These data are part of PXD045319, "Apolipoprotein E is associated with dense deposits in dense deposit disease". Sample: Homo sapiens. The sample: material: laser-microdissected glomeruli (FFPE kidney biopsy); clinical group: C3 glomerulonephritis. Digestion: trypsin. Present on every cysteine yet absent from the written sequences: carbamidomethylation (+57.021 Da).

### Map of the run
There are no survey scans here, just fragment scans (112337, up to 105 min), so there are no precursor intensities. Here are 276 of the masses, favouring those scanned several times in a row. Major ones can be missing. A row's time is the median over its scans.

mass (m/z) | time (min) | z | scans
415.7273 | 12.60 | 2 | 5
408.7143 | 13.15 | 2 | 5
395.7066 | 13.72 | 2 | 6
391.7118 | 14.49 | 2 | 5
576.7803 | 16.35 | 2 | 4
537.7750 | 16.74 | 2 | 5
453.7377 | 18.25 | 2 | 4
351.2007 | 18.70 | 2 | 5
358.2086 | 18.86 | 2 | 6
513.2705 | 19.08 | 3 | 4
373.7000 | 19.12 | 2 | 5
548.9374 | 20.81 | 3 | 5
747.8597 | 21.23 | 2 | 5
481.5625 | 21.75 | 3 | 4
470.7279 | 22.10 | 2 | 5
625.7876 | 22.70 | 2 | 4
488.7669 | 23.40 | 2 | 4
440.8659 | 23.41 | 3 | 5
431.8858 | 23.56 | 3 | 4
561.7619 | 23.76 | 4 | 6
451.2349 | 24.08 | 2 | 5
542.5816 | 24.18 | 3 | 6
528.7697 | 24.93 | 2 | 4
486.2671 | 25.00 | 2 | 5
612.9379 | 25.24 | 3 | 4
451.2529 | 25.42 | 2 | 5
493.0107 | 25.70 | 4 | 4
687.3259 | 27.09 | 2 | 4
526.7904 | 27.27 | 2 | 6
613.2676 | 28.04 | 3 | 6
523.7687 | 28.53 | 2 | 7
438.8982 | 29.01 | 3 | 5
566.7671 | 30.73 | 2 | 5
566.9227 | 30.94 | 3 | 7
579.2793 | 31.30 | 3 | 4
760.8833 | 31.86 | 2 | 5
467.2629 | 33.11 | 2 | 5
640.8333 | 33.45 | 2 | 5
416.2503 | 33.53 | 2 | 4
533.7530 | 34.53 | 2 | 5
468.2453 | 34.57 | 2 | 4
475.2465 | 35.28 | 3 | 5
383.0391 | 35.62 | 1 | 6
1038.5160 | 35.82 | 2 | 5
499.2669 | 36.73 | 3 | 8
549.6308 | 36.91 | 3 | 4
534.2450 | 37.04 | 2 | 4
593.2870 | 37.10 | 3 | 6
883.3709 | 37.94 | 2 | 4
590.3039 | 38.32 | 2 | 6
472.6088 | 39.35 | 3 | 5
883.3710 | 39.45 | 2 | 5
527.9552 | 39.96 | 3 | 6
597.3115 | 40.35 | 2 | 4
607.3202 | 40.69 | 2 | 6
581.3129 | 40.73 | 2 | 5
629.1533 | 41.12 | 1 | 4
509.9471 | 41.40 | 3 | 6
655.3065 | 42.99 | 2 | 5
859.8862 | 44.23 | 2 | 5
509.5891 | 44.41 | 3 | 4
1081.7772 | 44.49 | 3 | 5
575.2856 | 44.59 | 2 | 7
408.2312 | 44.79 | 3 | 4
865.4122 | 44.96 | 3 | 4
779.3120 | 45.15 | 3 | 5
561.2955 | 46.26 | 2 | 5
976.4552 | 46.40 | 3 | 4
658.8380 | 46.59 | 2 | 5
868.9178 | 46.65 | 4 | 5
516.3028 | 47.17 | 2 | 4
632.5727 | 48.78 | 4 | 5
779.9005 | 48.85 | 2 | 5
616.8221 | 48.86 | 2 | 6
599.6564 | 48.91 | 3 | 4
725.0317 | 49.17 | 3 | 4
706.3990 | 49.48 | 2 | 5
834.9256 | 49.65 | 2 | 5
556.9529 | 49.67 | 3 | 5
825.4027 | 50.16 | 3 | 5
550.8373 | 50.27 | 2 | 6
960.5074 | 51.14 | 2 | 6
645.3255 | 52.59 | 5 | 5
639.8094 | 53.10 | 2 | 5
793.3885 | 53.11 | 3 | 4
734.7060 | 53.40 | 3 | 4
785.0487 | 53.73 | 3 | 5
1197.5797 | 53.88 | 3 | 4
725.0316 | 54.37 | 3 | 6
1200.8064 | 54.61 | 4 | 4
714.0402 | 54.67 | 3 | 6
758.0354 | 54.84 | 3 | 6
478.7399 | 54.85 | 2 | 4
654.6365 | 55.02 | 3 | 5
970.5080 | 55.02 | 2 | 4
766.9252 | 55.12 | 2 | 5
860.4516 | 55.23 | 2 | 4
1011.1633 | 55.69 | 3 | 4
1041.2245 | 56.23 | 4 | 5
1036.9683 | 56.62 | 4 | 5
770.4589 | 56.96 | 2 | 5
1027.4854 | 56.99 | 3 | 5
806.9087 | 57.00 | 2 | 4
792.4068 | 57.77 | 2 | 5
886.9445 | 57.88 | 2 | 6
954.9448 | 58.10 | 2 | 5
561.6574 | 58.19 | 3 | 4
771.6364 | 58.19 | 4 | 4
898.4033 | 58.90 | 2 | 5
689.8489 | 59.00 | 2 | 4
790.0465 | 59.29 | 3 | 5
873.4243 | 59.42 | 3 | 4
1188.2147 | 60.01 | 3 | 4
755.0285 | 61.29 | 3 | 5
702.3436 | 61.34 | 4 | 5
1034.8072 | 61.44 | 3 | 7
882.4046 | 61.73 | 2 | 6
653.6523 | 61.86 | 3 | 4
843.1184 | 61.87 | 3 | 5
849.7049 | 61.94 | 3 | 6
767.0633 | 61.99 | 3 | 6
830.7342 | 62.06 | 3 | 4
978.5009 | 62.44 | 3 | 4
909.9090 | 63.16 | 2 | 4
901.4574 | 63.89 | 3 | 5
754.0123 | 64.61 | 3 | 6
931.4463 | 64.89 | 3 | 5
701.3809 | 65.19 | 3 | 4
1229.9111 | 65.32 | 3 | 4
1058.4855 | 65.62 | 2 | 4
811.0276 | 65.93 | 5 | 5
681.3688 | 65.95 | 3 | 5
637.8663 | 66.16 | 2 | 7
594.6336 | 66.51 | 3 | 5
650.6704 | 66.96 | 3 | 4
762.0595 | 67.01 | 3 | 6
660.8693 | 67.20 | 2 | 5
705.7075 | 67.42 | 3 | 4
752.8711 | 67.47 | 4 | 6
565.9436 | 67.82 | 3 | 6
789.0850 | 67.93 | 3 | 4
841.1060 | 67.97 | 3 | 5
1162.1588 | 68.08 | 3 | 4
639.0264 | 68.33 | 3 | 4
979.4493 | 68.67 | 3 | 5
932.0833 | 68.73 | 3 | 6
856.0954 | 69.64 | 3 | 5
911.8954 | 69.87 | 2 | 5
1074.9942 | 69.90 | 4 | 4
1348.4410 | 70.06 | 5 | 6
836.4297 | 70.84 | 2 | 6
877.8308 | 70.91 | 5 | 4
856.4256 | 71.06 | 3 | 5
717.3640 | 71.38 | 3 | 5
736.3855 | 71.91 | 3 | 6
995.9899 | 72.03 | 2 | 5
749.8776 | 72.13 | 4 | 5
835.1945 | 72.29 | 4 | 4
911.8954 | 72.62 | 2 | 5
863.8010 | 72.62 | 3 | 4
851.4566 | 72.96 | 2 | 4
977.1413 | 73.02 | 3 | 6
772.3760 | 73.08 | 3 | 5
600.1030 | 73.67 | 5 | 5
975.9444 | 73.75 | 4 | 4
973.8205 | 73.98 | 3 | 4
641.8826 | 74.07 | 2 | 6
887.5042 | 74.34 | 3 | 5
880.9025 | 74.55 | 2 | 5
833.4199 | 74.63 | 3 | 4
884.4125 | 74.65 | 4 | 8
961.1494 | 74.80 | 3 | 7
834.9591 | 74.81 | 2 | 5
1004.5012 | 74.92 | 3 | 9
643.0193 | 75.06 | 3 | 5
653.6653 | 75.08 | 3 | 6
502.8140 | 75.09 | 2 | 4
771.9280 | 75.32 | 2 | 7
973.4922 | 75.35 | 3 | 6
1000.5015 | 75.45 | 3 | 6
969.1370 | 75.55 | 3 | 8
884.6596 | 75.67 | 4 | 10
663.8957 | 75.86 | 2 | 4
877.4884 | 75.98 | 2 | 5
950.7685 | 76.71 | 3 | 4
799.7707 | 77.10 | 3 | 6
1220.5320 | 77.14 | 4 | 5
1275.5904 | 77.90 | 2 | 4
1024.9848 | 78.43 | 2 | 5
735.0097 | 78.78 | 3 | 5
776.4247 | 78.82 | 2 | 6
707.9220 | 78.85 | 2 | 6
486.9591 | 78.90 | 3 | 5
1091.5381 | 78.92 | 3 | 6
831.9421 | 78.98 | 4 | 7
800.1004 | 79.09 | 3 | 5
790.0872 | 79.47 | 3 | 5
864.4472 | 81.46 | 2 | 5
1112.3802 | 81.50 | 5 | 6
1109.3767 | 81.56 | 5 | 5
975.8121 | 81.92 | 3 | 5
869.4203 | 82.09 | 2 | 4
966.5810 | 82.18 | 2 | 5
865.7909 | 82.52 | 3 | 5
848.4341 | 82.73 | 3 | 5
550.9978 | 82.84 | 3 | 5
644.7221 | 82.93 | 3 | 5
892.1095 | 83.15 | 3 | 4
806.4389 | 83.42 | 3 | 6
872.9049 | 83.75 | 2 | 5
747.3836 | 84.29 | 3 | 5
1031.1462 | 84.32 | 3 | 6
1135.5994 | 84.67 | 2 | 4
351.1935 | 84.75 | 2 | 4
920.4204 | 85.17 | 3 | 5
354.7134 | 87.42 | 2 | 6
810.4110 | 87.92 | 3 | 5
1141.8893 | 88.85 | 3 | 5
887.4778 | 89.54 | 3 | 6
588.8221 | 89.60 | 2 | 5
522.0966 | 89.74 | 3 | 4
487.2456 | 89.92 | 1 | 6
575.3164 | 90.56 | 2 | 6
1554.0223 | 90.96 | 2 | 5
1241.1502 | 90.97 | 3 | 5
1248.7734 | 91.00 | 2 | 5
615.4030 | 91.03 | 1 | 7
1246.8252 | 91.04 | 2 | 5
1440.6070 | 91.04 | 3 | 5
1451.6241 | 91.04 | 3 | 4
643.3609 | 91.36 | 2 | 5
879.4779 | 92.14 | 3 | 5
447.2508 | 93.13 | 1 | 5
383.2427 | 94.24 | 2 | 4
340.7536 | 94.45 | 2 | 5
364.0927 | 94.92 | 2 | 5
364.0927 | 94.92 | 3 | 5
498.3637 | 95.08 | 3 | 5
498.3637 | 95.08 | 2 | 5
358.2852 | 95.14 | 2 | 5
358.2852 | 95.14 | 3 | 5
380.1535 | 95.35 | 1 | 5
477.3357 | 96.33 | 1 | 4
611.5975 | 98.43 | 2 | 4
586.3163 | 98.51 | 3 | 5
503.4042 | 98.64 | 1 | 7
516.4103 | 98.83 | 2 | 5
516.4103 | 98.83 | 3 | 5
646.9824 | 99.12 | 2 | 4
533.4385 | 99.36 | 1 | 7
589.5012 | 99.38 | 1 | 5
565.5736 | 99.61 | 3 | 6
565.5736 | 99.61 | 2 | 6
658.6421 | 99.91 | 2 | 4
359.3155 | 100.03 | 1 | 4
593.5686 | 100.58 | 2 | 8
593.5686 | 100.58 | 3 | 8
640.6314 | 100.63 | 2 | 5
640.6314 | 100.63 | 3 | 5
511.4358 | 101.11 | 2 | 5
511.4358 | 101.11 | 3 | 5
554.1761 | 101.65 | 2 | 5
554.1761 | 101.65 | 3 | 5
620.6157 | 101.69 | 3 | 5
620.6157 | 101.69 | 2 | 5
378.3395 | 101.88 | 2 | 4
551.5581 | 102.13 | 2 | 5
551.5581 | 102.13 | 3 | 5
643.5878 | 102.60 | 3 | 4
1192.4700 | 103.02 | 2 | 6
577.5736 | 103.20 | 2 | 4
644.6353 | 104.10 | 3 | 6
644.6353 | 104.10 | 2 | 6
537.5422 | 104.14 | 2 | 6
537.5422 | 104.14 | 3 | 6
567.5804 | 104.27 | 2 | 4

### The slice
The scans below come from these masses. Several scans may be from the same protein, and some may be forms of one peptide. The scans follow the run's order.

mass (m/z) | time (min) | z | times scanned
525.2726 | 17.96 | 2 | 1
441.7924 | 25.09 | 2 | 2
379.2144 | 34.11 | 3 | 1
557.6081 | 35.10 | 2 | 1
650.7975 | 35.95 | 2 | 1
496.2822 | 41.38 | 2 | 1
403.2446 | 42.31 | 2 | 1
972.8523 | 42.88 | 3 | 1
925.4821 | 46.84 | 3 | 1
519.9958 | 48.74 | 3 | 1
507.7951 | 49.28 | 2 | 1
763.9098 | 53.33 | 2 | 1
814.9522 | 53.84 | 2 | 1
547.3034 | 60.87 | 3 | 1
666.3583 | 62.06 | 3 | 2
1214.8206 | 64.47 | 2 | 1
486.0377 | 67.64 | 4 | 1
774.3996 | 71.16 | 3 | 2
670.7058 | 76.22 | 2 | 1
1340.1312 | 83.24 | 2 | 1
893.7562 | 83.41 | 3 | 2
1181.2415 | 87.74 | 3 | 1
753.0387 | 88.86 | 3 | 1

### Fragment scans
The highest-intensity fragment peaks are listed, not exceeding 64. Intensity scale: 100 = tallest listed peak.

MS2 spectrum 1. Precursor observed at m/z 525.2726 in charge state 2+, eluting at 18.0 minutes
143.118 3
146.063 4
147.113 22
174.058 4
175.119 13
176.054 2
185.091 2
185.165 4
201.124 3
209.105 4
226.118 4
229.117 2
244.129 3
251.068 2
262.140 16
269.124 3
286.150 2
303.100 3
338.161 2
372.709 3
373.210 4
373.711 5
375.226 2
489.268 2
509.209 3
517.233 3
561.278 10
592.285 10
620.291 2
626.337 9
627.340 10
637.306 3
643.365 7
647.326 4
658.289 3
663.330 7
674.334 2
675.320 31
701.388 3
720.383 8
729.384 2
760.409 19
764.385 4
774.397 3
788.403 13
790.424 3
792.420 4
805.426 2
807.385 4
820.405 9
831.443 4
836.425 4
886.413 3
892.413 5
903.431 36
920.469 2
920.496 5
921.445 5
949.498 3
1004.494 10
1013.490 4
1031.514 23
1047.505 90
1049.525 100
Peptide: ERFQNLDK (prob. 0.99)
Assigned peaks: 903.431 is b7 | 675.320 is b5 | 147.113 is y1 | 760.409 is a6 | 262.140 is y2 | 788.403 is b6 | 561.278 is b4 | 920.496 is y7 | 764.385 is y6 | 647.326 is a5 | 269.124 is b2-NH3 | 886.413 is b7-NH3 | 244.129 is y2-H2O | 658.289 is b5-NH3 | 286.150 is b2 | 489.268 is y4 | 338.161 is b5++ | 375.226 is y3

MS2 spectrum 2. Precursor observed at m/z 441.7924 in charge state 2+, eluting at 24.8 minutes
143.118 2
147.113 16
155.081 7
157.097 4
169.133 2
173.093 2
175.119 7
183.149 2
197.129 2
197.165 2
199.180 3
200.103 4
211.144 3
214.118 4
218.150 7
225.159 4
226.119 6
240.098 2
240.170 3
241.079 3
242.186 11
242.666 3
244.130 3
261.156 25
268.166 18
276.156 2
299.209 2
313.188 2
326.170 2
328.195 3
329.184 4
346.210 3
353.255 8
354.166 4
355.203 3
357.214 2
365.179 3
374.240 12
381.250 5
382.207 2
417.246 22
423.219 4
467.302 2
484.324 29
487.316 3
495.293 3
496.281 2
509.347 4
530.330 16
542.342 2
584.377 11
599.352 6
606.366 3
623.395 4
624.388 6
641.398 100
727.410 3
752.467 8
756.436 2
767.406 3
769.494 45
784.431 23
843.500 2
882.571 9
Peptide: LKGPLLNK (prob. 0.99)
Assigned peaks: 641.398 is y6 | 769.494 is y7 | 261.156 is y2 | 268.166 is int(GPL) | 147.113 is y1 | 374.240 is y3 | 242.186 is b2 | 584.377 is y5 | 752.467 is y7-NH3 | 155.081 is int(GP) | 381.250 is int(GPLL) | 225.159 is b2-NH3 | 509.347 is b5 | 244.130 is y2-NH3 | 211.144 is int(PL) | 357.214 is y3-NH3 | 183.149 is int(PL-CO) | 299.209 is b3

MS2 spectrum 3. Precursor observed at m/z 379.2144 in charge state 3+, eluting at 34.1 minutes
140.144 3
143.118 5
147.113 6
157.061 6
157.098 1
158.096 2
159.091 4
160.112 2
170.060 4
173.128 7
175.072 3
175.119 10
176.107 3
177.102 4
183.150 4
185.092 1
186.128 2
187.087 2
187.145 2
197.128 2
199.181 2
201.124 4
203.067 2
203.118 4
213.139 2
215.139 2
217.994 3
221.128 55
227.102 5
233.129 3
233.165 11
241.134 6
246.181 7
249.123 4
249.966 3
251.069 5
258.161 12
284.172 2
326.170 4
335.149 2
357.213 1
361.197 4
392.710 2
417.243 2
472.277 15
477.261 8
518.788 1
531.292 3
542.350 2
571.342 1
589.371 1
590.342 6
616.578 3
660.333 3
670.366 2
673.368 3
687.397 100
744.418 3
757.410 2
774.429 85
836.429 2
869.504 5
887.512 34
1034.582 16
Peptide: TFISPIK[Methyl]CR (prob. 0.90)
Assigned peaks: 687.397 is y5 | 774.429 is y6 | 221.128 is a2 | 887.512 is y7 | 1034.582 is y8 | 175.119 is y1 | 477.261 is y3 | 173.128 is int(IS-CO) | 590.342 is y4 | 869.504 is y7-H2O | 249.123 is b2 | 201.124 is int(IS) | 335.149 is y2 | 670.366 is y5-NH3 | 185.092 is int(SP) | 157.098 is int(SP-CO)

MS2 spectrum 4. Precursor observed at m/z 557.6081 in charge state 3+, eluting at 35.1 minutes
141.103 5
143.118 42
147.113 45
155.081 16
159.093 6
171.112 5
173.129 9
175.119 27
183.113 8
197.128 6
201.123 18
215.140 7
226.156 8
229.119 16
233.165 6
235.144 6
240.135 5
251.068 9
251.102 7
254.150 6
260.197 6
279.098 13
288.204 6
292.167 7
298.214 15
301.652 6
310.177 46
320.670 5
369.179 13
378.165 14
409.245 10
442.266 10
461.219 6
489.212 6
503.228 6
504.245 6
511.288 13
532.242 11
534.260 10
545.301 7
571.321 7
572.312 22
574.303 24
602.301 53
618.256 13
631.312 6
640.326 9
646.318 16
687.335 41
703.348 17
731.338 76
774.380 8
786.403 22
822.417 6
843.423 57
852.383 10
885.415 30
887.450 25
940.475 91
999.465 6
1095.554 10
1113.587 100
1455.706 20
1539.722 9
Peptide: LDK[Methyl]ACEPGVDYVYK (prob. 0.85)
Assigned peaks: 940.475 is y8 | 731.338 is b6 | 843.423 is y7 | 602.301 is b5 | 310.177 is y2 | 147.113 is y1 | 687.335 is y5 | 885.415 is b8 | 574.303 is a5 | 786.403 is y6 | 572.312 is y4 | 201.123 is a2 | 703.348 is a6 | 229.119 is b2 | 155.081 is int(PG) | 378.165 is int(VDY) | 369.179 is int(PGVD) | 279.098 is int(DY) | 532.242 is int(PGVDY) | 442.266 is b4 | 409.245 is y3 | 1539.722 is y13-H2O | 251.102 is int(DY-CO) | 292.167 is y2-H2O | 254.150 is int(PGV) | 503.228 is int(K[Methyl]ACE) | 631.312 is int(PGVDYV) | 301.652 is b5++ | 489.212 is int(DK[Methyl]AC)

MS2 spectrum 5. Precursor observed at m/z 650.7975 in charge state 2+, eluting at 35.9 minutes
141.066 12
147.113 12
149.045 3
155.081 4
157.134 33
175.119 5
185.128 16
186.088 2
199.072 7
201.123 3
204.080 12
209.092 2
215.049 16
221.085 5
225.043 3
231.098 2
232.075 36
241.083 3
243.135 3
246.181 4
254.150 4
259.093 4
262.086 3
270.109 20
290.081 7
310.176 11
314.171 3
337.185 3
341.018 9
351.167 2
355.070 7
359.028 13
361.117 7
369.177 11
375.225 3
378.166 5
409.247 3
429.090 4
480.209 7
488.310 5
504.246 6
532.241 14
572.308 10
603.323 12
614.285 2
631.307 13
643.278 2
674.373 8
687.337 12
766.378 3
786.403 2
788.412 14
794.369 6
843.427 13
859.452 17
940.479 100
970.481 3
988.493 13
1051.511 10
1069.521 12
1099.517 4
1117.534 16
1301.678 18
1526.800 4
Against scan 4, this peptide measures about 370.22 Da lighter. The peaks in common include scan 4's y1, y2, y3, y4, y5, y6, y7 and y8. Moved by the same mass: that scan's b5 to 232.075 (b2 here), b6 to 361.117 (b3 here).
Peptide: ACEPGVDYVYK (prob. 0.99)
Assigned peaks: 940.479 is y8 | 232.075 is b2 | 532.241 is int(PGVDY) | 843.427 is y7 | 631.307 is int(PGVDYV) | 1069.521 is y9 | 687.337 is y5 | 204.080 is a2 | 147.113 is y1 | 369.177 is int(PGVD) | 310.176 is y2 | 572.308 is y4 | 1051.511 is y9-H2O | 361.117 is b3 | 378.166 is int(VDY) | 254.150 is int(PGV) | 409.247 is y3 | 786.403 is y6

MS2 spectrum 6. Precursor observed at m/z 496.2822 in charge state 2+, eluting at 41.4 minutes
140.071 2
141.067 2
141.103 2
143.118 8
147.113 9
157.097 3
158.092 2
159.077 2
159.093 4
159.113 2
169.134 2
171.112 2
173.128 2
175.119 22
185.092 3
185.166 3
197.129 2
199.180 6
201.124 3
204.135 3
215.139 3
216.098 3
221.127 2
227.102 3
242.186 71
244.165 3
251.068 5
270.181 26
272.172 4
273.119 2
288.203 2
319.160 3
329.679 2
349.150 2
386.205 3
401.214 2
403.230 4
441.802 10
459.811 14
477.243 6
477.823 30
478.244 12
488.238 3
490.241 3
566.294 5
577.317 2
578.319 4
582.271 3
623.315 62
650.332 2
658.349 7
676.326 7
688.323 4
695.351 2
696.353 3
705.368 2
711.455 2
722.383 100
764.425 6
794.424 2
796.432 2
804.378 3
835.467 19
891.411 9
Peptide: K[Formyl]LVGYLDR (prob. 0.90)
Assigned peaks: 722.383 is y6 | 242.186 is a2 | 623.315 is y5 | 270.181 is b2 | 175.119 is y1 | 835.467 is y7 | 566.294 is y4 | 403.230 is y3 | 386.205 is y3-NH3 | 157.097 is int(VG) | 158.092 is y1-NH3 | 273.119 is y2-NH3

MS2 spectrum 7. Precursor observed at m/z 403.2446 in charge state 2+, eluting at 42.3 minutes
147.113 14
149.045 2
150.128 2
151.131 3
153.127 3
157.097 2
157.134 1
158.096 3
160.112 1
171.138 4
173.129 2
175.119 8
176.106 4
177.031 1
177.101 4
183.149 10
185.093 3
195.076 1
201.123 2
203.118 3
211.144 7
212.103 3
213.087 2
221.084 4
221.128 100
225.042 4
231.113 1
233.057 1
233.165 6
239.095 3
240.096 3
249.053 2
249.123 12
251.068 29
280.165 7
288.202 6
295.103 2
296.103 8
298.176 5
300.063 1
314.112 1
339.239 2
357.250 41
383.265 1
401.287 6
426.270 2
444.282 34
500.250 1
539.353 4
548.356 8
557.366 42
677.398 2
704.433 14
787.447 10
Compared with scan 3, this peptide measures about 330.15 Da lighter. Shared peaks include that scan's b2. Moved by the same mass: that scan's y3 to 147.113 (y1 here), y5 to 357.250 (y3 here), y6 to 444.282 (y4 here), y7 to 557.366 (y5 here), y8 to 704.433 (y6 here).
Peptide: TFISPIK (prob. 0.99)
Assigned peaks: 221.128 is a2 | 557.366 is y5 | 357.250 is y3 | 444.282 is y4 | 704.433 is y6 | 147.113 is y1 | 249.123 is b2 | 183.149 is int(PI-CO) | 280.165 is int(ISP-H2O) | 211.144 is int(PI) | 298.176 is int(ISP) | 539.353 is y5-H2O | 185.093 is int(SP) | 201.123 is int(IS) | 426.270 is y4-H2O | 157.097 is int(SP-CO) | 173.129 is int(IS-CO) | 339.239 is y3-H2O | 231.113 is b2-H2O

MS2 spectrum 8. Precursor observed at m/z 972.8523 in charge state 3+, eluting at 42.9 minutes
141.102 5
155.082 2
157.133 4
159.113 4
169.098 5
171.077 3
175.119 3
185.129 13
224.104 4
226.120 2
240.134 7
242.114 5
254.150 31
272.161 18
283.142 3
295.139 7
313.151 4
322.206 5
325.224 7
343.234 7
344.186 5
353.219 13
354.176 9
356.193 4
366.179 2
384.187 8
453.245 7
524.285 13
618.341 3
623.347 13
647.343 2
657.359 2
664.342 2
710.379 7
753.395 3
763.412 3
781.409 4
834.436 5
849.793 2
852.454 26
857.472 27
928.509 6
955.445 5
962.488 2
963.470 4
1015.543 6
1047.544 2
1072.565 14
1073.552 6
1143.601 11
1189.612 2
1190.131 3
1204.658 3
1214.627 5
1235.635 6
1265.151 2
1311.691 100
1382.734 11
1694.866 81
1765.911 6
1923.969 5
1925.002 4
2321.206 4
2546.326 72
Peptide: LASVPAGGAVAVSAAPGSAAPAAGSAPAAAEEK[Methyl]K (prob. 0.65) or LASVPAGGAVAVSAAPGSAAPAAGSAPAAAE[Methyl]EKK (prob. 0.10) or LASVPAGGAVAVSAAPGSAAPAAGSAPAAAEE[Methyl]KK (prob. 0.10) or LASVPAGGAVAVSAAPGSAAPAAGSAPAAAEEKK[Methyl] (prob. 0.05)
Assigned peaks (best match): 1311.691 is y14 | 1694.866 is y19 | 2546.326 is y30 | 254.150 is b3-H2O | 857.472 is y8 | 272.161 is b3 | 1072.565 is y11 | 185.129 is b2 | 353.219 is b4-H2O | 1143.601 is y12 | 1382.734 is y15 | 354.176 is int(PAGGA) | 384.187 is int(PGSAA) | 453.245 is int(PAGGAV) | 240.134 is int(AAP) | 1015.543 is y10 | 1765.911 is y20 | 928.509 is y9 | 141.102 is int(PA-CO) | 169.098 is int(PA) | 1923.969 is y22 | 242.114 is int(PGS) | 1214.627 is y13 | 224.104 is int(PGS-H2O) | 157.133 is a2 | 313.151 is int(APGS) | 2321.206 is y27 | 1204.658 is b15-H2O | 283.142 is int(PAGG) | 618.341 is y5 | 1265.151 is y30-NH3++ | 226.120 is int(PAG) | 1189.612 is y28++ | 647.343 is y14-H2O++ | 962.488 is y22++ | 1047.544 is y24++ | 155.082 is int(PG)

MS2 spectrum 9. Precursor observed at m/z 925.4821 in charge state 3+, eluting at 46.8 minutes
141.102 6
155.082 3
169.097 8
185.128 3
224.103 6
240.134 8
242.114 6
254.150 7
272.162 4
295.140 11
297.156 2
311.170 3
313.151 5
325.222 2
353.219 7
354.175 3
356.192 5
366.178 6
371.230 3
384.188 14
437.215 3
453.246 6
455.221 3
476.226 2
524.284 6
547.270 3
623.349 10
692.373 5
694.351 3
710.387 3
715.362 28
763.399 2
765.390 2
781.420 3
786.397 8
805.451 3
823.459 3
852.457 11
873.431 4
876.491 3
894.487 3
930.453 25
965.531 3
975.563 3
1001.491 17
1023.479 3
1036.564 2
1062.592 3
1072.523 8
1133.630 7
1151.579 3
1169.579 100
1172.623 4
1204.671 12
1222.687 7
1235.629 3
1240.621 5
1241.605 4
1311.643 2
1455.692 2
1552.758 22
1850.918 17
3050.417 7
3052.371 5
Peptide: LASVPAGGAVAVSAAPGSAAPAAGSAPAAAEEK (prob. 0.99)
Assigned peaks: 1169.579 is y13 | 715.362 is y7 | 930.453 is y10 | 1552.758 is y18 | 1001.491 is y11 | 384.188 is int(PGSAA) | 1204.671 is b15-H2O | 240.134 is int(AAP) | 1072.523 is y12 | 786.397 is y8 | 169.097 is int(PA) | 353.219 is b4-H2O | 1133.630 is b14-H2O | 1222.687 is b15 | 254.150 is b3-H2O | 224.103 is int(PGS-H2O) | 141.102 is int(PA-CO) | 242.114 is int(PGS) | 453.246 is int(PAGGAV) | 313.151 is int(APGS) | 1240.621 is y14 | 272.162 is b3 | 873.431 is y9 | 894.487 is b11 | 975.563 is b12-H2O | 155.082 is int(PG) | 1151.579 is y13-H2O | 185.128 is b2 | 371.230 is b4 | 354.175 is int(PAGGA) | 437.215 is y9++ | 876.491 is b11-H2O | 1062.592 is b13-H2O | 823.459 is b10 | 311.170 is int(AAPA) | 805.451 is b10-H2O | 547.270 is y5 | 297.156 is int(AAPG) | 1311.643 is y15 | 1455.692 is y17

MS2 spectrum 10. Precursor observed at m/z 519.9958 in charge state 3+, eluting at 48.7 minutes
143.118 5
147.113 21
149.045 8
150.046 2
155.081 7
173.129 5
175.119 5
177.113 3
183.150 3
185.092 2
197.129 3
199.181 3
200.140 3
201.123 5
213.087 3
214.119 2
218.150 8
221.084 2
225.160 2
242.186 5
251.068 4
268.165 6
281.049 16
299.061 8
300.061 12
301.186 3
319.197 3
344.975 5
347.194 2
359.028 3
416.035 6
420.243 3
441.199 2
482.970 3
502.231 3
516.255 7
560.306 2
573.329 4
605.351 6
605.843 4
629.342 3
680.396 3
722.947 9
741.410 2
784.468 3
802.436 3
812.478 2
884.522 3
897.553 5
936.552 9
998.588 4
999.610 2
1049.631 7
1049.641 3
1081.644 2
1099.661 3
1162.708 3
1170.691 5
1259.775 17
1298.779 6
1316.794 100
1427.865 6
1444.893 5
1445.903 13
Against scan 2, the neutral mass is about 675.40 Da heavier. Shared peaks include that scan's b2 and y1. Moved by the same mass: scan 2's y2 to 936.552 (y8 here), y3 to 1049.631 (y9 here), y5 to 1259.775 (y11 here), y6 to 1316.794 (y12 here), y7 to 1444.893 (y13 here).
Peptide: LKGPLLNK[Methyl]FLTTAK (prob. 0.85)
Assigned peaks: 1316.794 is y12 | 147.113 is y1 | 1259.775 is y11 | 722.947 is y13++ | 936.552 is y8 | 218.150 is y2 | 1049.631 is y9 | 155.081 is int(GP) | 1427.865 is y13-NH3 | 268.165 is int(GPL) | 1298.779 is y12-H2O | 1444.893 is y13 | 242.186 is b2 | 201.123 is y2-NH3 | 319.197 is y3 | 301.186 is y3-H2O | 1162.708 is y10 | 420.243 is y4 | 680.396 is y6 | 200.140 is y2-H2O | 225.160 is b2-NH3

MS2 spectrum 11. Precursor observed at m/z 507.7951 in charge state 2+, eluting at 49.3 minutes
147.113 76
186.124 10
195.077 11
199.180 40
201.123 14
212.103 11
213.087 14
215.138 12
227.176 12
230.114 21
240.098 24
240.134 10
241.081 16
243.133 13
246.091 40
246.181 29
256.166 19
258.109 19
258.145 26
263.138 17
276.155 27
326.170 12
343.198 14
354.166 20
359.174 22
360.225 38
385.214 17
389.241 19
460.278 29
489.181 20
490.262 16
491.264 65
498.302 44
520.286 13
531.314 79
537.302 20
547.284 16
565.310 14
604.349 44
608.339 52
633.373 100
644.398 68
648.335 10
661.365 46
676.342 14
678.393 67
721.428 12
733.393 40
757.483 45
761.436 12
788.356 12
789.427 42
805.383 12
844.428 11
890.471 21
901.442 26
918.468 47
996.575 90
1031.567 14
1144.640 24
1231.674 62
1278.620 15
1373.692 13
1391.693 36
Peptide: QEILAALEK (prob. 0.99)
Assigned peaks: 531.314 is y5 | 147.113 is y1 | 644.398 is y6 | 608.339 is b6-H2O | 757.483 is y7 | 460.278 is y4 | 276.155 is y2 | 258.145 is y2-H2O | 240.098 is b2-H2O | 230.114 is a2 | 354.166 is b3-NH3 | 537.302 is b5-H2O | 256.166 is int(LAA) | 258.109 is b2 | 389.241 is y3 | 241.081 is b2-NH3 | 343.198 is a3 | 721.428 is b7-H2O
Probable co-eluting peptide: LLRDYQELMNVK, 3+, precursor 507.94. Ions: 227.176 is b2 | 246.181 is y2 | 360.225 is y3 | 491.264 is y4 | 498.302 is b4 | 604.349 is y5 | 661.365 is b5 | 733.393 is y6 | 789.427 is b6 | 918.468 is b7

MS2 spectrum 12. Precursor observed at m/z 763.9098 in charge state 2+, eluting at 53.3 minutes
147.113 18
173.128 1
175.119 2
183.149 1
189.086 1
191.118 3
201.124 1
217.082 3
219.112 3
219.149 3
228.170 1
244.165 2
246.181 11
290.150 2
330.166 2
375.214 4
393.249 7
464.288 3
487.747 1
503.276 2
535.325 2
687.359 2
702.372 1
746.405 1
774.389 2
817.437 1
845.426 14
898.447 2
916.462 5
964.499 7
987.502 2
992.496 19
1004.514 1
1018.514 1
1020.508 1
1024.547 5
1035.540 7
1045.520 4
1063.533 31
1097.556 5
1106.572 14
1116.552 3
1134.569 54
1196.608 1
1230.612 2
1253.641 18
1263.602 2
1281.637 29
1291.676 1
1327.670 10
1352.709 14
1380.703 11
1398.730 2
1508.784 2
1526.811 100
Peptide: AFRQPSSAFAAFVK (prob. 0.99)
Assigned peaks: 1526.811 is parent | 1134.569 is b11 | 1063.533 is b10 | 1281.637 is b12 | 992.496 is b9 | 1253.641 is a12 | 147.113 is y1 | 845.426 is b8 | 1352.709 is a13 | 1106.572 is a11 | 1380.703 is b13 | 246.181 is y2 | 1035.540 is a10 | 964.499 is a9 | 393.249 is y3 | 1024.547 is y10 | 1045.520 is b10-H2O | 375.214 is b3 | 219.112 is b2 | 464.288 is y4 | 191.118 is a2 | 1116.552 is b11-H2O | 503.276 is b4 | 774.389 is b7 | 687.359 is b6 | 290.150 is int(AFA) | 535.325 is y5 | 228.170 is y2-H2O | 487.747 is b9-H2O++ | 1291.676 is y12-NH3

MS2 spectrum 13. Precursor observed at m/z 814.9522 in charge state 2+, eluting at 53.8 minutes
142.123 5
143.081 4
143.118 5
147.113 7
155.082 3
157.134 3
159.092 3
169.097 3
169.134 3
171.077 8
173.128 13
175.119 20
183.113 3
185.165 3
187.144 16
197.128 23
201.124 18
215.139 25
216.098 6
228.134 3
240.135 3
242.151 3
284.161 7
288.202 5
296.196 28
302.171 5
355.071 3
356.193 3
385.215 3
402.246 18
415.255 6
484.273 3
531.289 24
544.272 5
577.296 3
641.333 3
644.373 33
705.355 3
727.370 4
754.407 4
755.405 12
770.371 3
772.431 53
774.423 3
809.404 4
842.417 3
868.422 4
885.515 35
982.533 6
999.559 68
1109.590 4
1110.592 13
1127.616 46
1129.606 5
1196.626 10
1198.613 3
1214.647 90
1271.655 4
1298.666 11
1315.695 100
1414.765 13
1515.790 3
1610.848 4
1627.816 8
Peptide: LTVTSQNLQLENLR (prob. 0.99)
Assigned peaks: 1315.695 is y11 | 1214.647 is y10 | 999.559 is y8 | 772.431 is y6 | 1127.616 is y9 | 885.515 is y7 | 644.373 is y5 | 296.196 is b3-H2O | 215.139 is b2 | 531.289 is y4 | 197.128 is b2-H2O | 175.119 is y1 | 201.124 is int(TV) | 402.246 is y3 | 187.144 is a2 | 1414.765 is y12 | 1110.592 is y9-NH3 | 173.128 is int(TV-CO) | 755.405 is y6-NH3 | 1298.666 is y11-NH3 | 284.161 is int(TVT-H2O) | 415.255 is b4 | 216.098 is int(SQ) | 982.533 is y8-NH3 | 288.202 is y2 | 302.171 is int(TVT) | 484.273 is b5-H2O | 385.215 is y3-NH3 | 242.151 is int(LQ) | 183.113 is int(TV-H2O) | 228.134 is int(NL) | 356.193 is int(QNL)

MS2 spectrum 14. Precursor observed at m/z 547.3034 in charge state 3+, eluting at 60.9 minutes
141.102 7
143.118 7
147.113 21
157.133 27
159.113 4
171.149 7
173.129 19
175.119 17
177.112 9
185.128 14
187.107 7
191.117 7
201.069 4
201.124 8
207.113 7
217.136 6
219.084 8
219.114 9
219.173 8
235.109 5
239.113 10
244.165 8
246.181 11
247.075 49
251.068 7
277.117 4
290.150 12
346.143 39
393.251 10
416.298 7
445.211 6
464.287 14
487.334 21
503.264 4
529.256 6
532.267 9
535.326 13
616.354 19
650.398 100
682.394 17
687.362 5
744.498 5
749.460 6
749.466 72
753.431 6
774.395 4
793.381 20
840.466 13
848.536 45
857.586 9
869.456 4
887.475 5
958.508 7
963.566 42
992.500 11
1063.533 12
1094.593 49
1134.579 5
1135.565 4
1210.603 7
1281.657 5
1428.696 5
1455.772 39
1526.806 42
Relative to scan 12, this peptide measures about 113.08 Da heavier. Shared peaks include scan 12's y1, y2, y3, y4 and y5. Moved by the same mass: that scan's b4 to 616.354 (b5 here), b7 to 887.475 (b8 here), b8 to 958.508 (b9 here).
Peptide: LAFRQPSSAFAAFVK (prob. 0.99)
Assigned peaks: 1526.806 is y14 | 1455.772 is y13 | 157.133 is a2 | 147.113 is y1 | 616.354 is b5 | 682.394 is y6 | 464.287 is y4 | 185.128 is b2 | 840.466 is y8 | 535.326 is y5 | 290.150 is int(AFA) | 246.181 is y2 | 393.251 is y3 | 958.508 is b9 | 753.431 is y7 | 887.475 is b8 | 1135.565 is y11-NH3 | 869.456 is b8-H2O

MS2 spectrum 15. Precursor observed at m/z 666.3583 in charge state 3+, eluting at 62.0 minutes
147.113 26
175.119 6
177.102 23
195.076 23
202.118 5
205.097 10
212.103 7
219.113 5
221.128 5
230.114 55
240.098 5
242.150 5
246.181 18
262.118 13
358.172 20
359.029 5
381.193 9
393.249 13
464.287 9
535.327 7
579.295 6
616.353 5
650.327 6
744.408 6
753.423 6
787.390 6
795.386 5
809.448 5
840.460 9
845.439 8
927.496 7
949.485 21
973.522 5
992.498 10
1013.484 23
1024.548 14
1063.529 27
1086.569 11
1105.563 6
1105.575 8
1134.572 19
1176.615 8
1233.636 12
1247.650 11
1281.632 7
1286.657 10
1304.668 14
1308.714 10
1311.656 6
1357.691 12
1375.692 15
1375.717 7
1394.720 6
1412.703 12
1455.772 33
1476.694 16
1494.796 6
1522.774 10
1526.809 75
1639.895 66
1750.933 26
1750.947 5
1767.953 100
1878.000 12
Against scan 14, this peptide measures about 357.16 Da heavier. Shared peaks include that scan's y2, y3, y4, y5, y7, y8, y13 and y14. Moved by the same mass: that scan's b5 to 973.522 (b8 here).
Peptide: TQQLAFRQPSSAFAAFVK (prob. 0.99)
Assigned peaks: 1767.953 is y16 | 1526.809 is y14 | 1639.895 is y15 | 230.114 is b2 | 1455.772 is y13 | 147.113 is y1 | 1750.933 is y16-NH3 | 358.172 is b3 | 246.181 is y2 | 1024.548 is y10 | 393.249 is y3 | 1878.000 is y17-H2O | 1308.714 is y12 | 840.460 is y8 | 464.287 is y4 | 212.103 is b2-H2O | 927.496 is y9 | 535.327 is y5 | 753.423 is y7 | 973.522 is b8 | 242.150 is int(QL) | 219.113 is int(AF) | 202.118 is a2

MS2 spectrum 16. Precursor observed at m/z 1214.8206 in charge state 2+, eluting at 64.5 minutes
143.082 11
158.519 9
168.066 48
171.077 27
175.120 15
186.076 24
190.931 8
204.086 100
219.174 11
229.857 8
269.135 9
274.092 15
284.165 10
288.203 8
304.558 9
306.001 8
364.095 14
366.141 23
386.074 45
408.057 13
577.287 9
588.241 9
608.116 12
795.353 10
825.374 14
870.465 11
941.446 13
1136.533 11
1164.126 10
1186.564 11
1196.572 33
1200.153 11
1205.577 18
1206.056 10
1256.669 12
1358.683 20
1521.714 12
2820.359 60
Peptide: not identified

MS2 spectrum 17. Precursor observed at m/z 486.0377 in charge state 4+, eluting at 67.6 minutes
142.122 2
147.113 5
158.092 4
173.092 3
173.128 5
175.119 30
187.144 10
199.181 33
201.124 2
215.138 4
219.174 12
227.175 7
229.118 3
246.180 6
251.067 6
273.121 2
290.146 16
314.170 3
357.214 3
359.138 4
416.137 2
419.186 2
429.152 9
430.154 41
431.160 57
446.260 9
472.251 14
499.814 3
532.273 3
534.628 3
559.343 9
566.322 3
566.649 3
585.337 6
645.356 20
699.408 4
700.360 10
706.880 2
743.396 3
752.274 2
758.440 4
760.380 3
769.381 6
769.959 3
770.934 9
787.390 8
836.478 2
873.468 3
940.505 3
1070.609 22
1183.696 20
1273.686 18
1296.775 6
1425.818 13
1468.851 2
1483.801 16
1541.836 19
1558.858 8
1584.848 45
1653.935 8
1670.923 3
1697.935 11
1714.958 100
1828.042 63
Peptide: IILTARPFRLDLLEDR (prob. 0.99)
Assigned peaks: 1714.958 is y14 | 1828.042 is y15 | 1584.848 is y13-NH3 | 199.181 is a2 | 175.119 is y1 | 645.356 is y5 | 1273.686 is y10 | 1483.801 is y12-NH3 | 290.146 is y2 | 1697.935 is y14-NH3 | 187.144 is int(LT-CO) | 227.175 is b2 | 1296.775 is b11 | 215.138 is int(LT) | 158.092 is y1-NH3 | 534.628 is y13+++ | 532.273 is y4 | 873.468 is y7 | 173.092 is int(TA) | 229.118 is int(LD) | 760.380 is y6 | 201.124 is int(LD-CO) | 706.880 is y11-NH3++ | 273.121 is y2-NH3 | 419.186 is y3

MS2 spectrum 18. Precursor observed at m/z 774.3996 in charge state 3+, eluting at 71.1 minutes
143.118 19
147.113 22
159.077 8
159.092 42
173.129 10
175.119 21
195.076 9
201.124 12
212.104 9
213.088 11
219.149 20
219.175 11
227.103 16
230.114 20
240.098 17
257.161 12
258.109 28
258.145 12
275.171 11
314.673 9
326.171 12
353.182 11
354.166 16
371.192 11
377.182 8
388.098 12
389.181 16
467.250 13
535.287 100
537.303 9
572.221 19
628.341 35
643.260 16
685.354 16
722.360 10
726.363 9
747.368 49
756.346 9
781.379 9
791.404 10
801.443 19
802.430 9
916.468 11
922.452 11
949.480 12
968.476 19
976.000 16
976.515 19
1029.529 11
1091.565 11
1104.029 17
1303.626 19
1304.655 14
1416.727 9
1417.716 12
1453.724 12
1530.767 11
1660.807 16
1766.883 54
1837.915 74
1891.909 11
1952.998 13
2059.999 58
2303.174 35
Peptide: QEILAALEK[Methyl]GCSFLPDPYQK (prob. 0.35)
Assigned peaks: 535.287 is y4 | 1837.915 is y16 | 1766.883 is y15 | 747.368 is y6 | 258.109 is b2 | 147.113 is y1 | 230.114 is a2 | 240.098 is b2-H2O | 354.166 is b3-NH3 | 976.000 is y17++ | 389.181 is int(PYQ) | 467.250 is b4-NH3 | 258.145 is y2-NH3 | 1453.724 is y12 | 326.171 is int(LPD) | 257.161 is y2-H2O | 371.192 is b3 | 213.088 is int(PD) | 353.182 is b3-H2O | 275.171 is y2 | 537.303 is b5-H2O

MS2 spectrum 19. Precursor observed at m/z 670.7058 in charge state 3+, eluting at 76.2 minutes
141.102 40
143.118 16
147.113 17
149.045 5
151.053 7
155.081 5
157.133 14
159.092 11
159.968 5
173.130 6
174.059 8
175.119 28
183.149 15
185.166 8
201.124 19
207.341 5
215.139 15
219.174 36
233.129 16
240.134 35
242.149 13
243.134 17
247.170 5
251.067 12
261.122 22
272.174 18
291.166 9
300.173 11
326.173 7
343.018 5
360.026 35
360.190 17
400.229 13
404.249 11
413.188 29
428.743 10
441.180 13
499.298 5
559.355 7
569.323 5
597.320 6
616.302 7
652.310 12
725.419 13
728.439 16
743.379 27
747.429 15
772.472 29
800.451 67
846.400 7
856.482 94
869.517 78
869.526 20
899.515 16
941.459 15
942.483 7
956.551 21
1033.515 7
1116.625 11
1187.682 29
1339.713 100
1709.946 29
Peptide: IWPYVYAFLQTKVPQR with an M+1 precursor (prob. 0.85)
Assigned peaks: 1187.682 is y10 | 1709.946 is y14 | 175.119 is y1 | 272.174 is a2 | 728.439 is y6 | 400.229 is y3 | 725.419 is y12++ | 159.092 is W immonium | 300.173 is b2 | 499.298 is y4

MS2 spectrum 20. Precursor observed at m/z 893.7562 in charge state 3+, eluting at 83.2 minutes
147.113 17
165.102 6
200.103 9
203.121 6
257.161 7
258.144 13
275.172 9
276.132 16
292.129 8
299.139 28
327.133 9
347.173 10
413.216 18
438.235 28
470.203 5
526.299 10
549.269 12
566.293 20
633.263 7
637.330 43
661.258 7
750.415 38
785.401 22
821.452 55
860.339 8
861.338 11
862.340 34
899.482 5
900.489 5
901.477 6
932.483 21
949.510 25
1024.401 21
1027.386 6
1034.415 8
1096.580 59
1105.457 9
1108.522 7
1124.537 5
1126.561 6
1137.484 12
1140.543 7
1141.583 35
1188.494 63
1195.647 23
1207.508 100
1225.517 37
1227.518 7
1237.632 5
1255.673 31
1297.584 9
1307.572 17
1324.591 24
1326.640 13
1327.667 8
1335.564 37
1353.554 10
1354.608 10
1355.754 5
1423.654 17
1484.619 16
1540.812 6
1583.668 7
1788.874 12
Peptide: YYGGGYGSTQATFMVFQALAQYQK (prob. 0.99)
Assigned peaks: 1188.494 is b12-H2O | 1096.580 is y9 | 821.452 is y7 | 637.330 is y5 | 750.415 is y6 | 1335.564 is b13-H2O | 299.139 is a2 | 438.235 is y3 | 949.510 is y8 | 1195.647 is y10 | 932.483 is y8-NH3 | 566.293 is y4 | 147.113 is y1 | 276.132 is int(FQ) | 1484.619 is b14 | 258.144 is y2-NH3 | 549.269 is y4-NH3 | 347.173 is int(FQA) | 200.103 is int(QA) | 275.172 is y2 | 327.133 is b2 | 1105.457 is b11 | 292.129 is int(QY) | 1034.415 is b10 | 257.161 is y2-H2O | 661.258 is b6 | 633.263 is a6

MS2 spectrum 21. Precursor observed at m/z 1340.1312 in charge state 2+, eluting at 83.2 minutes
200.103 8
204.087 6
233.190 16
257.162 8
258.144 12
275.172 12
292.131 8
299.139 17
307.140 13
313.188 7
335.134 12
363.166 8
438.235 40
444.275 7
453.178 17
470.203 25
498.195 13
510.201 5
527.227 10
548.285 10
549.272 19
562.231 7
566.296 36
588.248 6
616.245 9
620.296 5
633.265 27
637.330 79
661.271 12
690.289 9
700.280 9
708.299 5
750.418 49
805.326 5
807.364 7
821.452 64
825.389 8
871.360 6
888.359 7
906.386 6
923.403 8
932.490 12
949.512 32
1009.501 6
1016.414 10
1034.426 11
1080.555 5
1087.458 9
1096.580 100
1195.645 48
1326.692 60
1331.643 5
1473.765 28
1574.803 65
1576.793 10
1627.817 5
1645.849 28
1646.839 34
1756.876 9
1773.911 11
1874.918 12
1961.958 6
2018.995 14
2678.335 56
Same neutral mass as scan 20, in a different charge state and at about the same time. Recurring here: scan 20's y3, y4, y5, y6, y7, y8, y9 and y10.
Peptide: YYGGGYGSTQATFMVFQALAQYQK (prob. 0.99)
Assigned peaks: 1096.580 is y9 | 637.330 is y5 | 1574.803 is y13 | 821.452 is y7 | 1326.692 is y11 | 750.418 is y6 | 1195.645 is y10 | 438.235 is y3 | 566.296 is y4 | 1646.839 is y14 13C | 949.512 is y8 | 1645.849 is y14 | 1473.765 is y12 | 633.265 is a6 | 470.203 is a5 | 549.272 is y4-NH3 | 299.139 is a2 | 2018.995 is y18 | 498.195 is b5 | 661.271 is b6 | 932.490 is y8-NH3 | 1874.918 is y16 | 275.172 is y2 | 335.134 is int(YGGG) | 258.144 is y2-NH3 | 1034.426 is b10 | 1773.911 is y15 | 1016.414 is b10-H2O | 548.285 is y4-H2O | 1756.876 is y15-NH3 | 700.280 is b7-H2O | 1087.458 is b11-H2O | 257.162 is y2-H2O | 200.103 is int(QA) | 363.166 is int(AQY) | 292.131 is int(QY) | 888.359 is b9-H2O | 313.188 is int(QAL) | 1961.958 is y17 | 1627.817 is y14-H2O | 620.296 is y5-NH3 | 805.326 is b8 | 1331.643 is parent-NH3++

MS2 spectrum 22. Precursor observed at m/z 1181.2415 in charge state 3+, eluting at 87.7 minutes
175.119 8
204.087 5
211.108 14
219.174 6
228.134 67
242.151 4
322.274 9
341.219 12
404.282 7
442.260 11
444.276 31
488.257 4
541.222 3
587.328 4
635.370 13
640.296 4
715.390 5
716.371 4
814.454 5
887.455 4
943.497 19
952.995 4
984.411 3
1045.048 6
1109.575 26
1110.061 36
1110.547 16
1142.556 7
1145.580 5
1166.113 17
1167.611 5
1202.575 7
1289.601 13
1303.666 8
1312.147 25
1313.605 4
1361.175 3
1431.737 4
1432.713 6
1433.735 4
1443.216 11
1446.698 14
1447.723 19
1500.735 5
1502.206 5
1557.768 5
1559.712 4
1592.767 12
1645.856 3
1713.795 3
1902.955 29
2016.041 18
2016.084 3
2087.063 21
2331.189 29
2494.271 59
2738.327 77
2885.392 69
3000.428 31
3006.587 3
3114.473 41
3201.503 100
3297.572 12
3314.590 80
Peptide: VQLSNDFDEYIMAIEQTIK[Methyl]SGSDEVQVGQQR (prob. 0.90)
Assigned peaks: 3201.503 is y28 | 3314.590 is y29 | 2738.327 is y24 | 2885.392 is y25 | 228.134 is b2 | 2494.271 is y22 | 3114.473 is y27 | 3000.428 is y26 | 1902.955 is y17 | 2331.189 is y21 | 1109.575 is y20++ | 1312.147 is y23++ | 2087.063 is y19 | 943.497 is y8 | 2016.041 is y18 | 1166.113 is y21++ | 211.108 is b2-NH3 | 1289.601 is y12 | 1592.767 is y28-NH3++ | 3297.572 is y29-NH3 | 341.219 is b3 | 1443.216 is y25++ | 175.119 is y1 | 1303.666 is y23-NH3++ | 1202.575 is y11 | 1500.735 is y26++ | 814.454 is y7 | 1557.768 is y27++ | 715.390 is y6 | 887.455 is y16++ | 1431.737 is y13 | 242.151 is int(QL) | 488.257 is y4 | 640.296 is b6-NH3 | 716.371 is y13++ | 587.328 is y5 | 1645.856 is y15 | 1361.175 is y24-NH3++

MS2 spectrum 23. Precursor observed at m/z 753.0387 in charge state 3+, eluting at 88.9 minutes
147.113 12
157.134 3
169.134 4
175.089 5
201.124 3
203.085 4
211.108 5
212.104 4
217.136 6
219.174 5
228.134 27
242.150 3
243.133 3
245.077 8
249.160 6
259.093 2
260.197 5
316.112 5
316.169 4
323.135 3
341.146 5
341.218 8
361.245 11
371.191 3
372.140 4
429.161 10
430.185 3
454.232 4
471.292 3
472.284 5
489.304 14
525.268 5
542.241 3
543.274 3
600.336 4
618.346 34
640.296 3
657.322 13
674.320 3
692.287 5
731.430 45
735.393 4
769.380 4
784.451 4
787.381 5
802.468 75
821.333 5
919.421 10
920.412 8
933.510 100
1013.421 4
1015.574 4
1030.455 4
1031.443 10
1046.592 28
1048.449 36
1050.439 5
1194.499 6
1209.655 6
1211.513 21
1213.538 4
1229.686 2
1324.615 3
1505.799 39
Against scan 22, this peptide measures about 1284.61 Da lighter. The peaks in common include scan 22's b2 and b3. Shifted by that mass: scan 22's y15 to 361.245 (y3 here), y17 to 618.346 (y5 here), y18 to 731.430 (y6 here), y19 to 802.468 (y7 here), y21 to 1046.592 (y9 here).
Peptide: VQLSNDFDEYIMAIEQTIK (prob. 0.99)
Assigned peaks: 933.510 is y8 | 802.468 is y7 | 731.430 is y6 | 1048.449 is b9 | 618.346 is y5 | 1046.592 is y9 | 228.134 is b2 | 1211.513 is b10 | 489.304 is y4 | 657.322 is b6 | 147.113 is y1 | 361.245 is y3 | 919.421 is b8 | 1031.443 is b9-NH3 | 341.218 is b3 | 245.077 is int(DE) | 1194.499 is b10-NH3 | 1209.655 is y10 | 175.089 is int(MA-CO) | 525.268 is b5-NH3 | 211.108 is b2-NH3 | 260.197 is y2 | 784.451 is y7-H2O | 203.085 is int(MA) | 600.336 is y5-H2O | 1030.455 is b9-H2O | 316.169 is int(IMA) | 371.191 is int(IEQ) | 201.124 is int(LS) | 640.296 is b6-NH3 | 471.292 is y4-H2O | 243.133 is int(IE) | 242.150 is int(QL) | 1324.615 is b11

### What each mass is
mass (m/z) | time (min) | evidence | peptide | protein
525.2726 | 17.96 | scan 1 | ERFQNLDK | ARPC1B
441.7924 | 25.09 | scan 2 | LKGPLLNK | C3
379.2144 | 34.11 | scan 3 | TFISPIK[Methyl]CR | C3
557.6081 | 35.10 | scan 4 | LDK[Methyl]ACEPGVDYVYK | C3
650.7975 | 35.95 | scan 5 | ACEPGVDYVYK | C3
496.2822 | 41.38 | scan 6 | K[Formyl]LVGYLDR | PSAP
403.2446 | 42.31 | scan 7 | TFISPIK | C3
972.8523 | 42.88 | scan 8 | LASVPAGGAVAVSAAPGSAAPAAGSAPAAAEEK[Methyl]K (site uncertain) | RPLP2
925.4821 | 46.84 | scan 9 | LASVPAGGAVAVSAAPGSAAPAAGSAPAAAEEK | RPLP2
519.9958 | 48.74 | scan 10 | LKGPLLNK[Methyl]FLTTAK | C3
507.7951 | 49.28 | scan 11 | QEILAALEK | PSAP
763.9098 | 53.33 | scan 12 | AFRQPSSAFAAFVK | C3
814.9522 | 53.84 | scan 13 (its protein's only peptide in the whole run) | LTVTSQNLQLENLR | CD74 (rests on one peptide)
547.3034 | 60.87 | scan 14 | LAFRQPSSAFAAFVK | C3
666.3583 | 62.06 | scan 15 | TQQLAFRQPSSAFAAFVK | C3
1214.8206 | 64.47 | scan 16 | unlabelled | -
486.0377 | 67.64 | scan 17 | IILTARPFRLDLLEDR | GANAB
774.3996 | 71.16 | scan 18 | QEILAALEK[Methyl]GCSFLPDPYQK (only a guess) | PSAP, if the peptide is right
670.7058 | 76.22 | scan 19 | IWPYVYAFLQTKVPQR with an M+1 precursor | AK3
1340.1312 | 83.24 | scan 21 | YYGGGYGSTQATFMVFQALAQYQK | C3
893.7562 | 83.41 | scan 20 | YYGGGYGSTQATFMVFQALAQYQK | C3
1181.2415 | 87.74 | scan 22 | VQLSNDFDEYIMAIEQTIK[Methyl]SGSDEVQVGQQR | C3
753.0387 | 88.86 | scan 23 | VQLSNDFDEYIMAIEQTIK | C3

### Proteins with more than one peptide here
- Scans 2, 3, 4, 5, 7, 10, 12, 14, 15, 20, 21, 22 and 23: 12 peptides of Complement C3 (C3, P01024). These scans cover residues 1054-1071, 1202-1215, 1261-1284, 1533-1546 and 1552-1591 of its 1663 residues.
- Scans 6 and 11: 2 peptides of Prosaposin (PSAP, P07602). These scans cover residues 414-421 and 430-438 of its 524 residues. Scan 18 may belong here too.
- Scans 8 and 9: 2 peptides of Large ribosomal subunit protein P2 (RPLP2, P05387). These scans cover residues 62-95 of its 115 residues.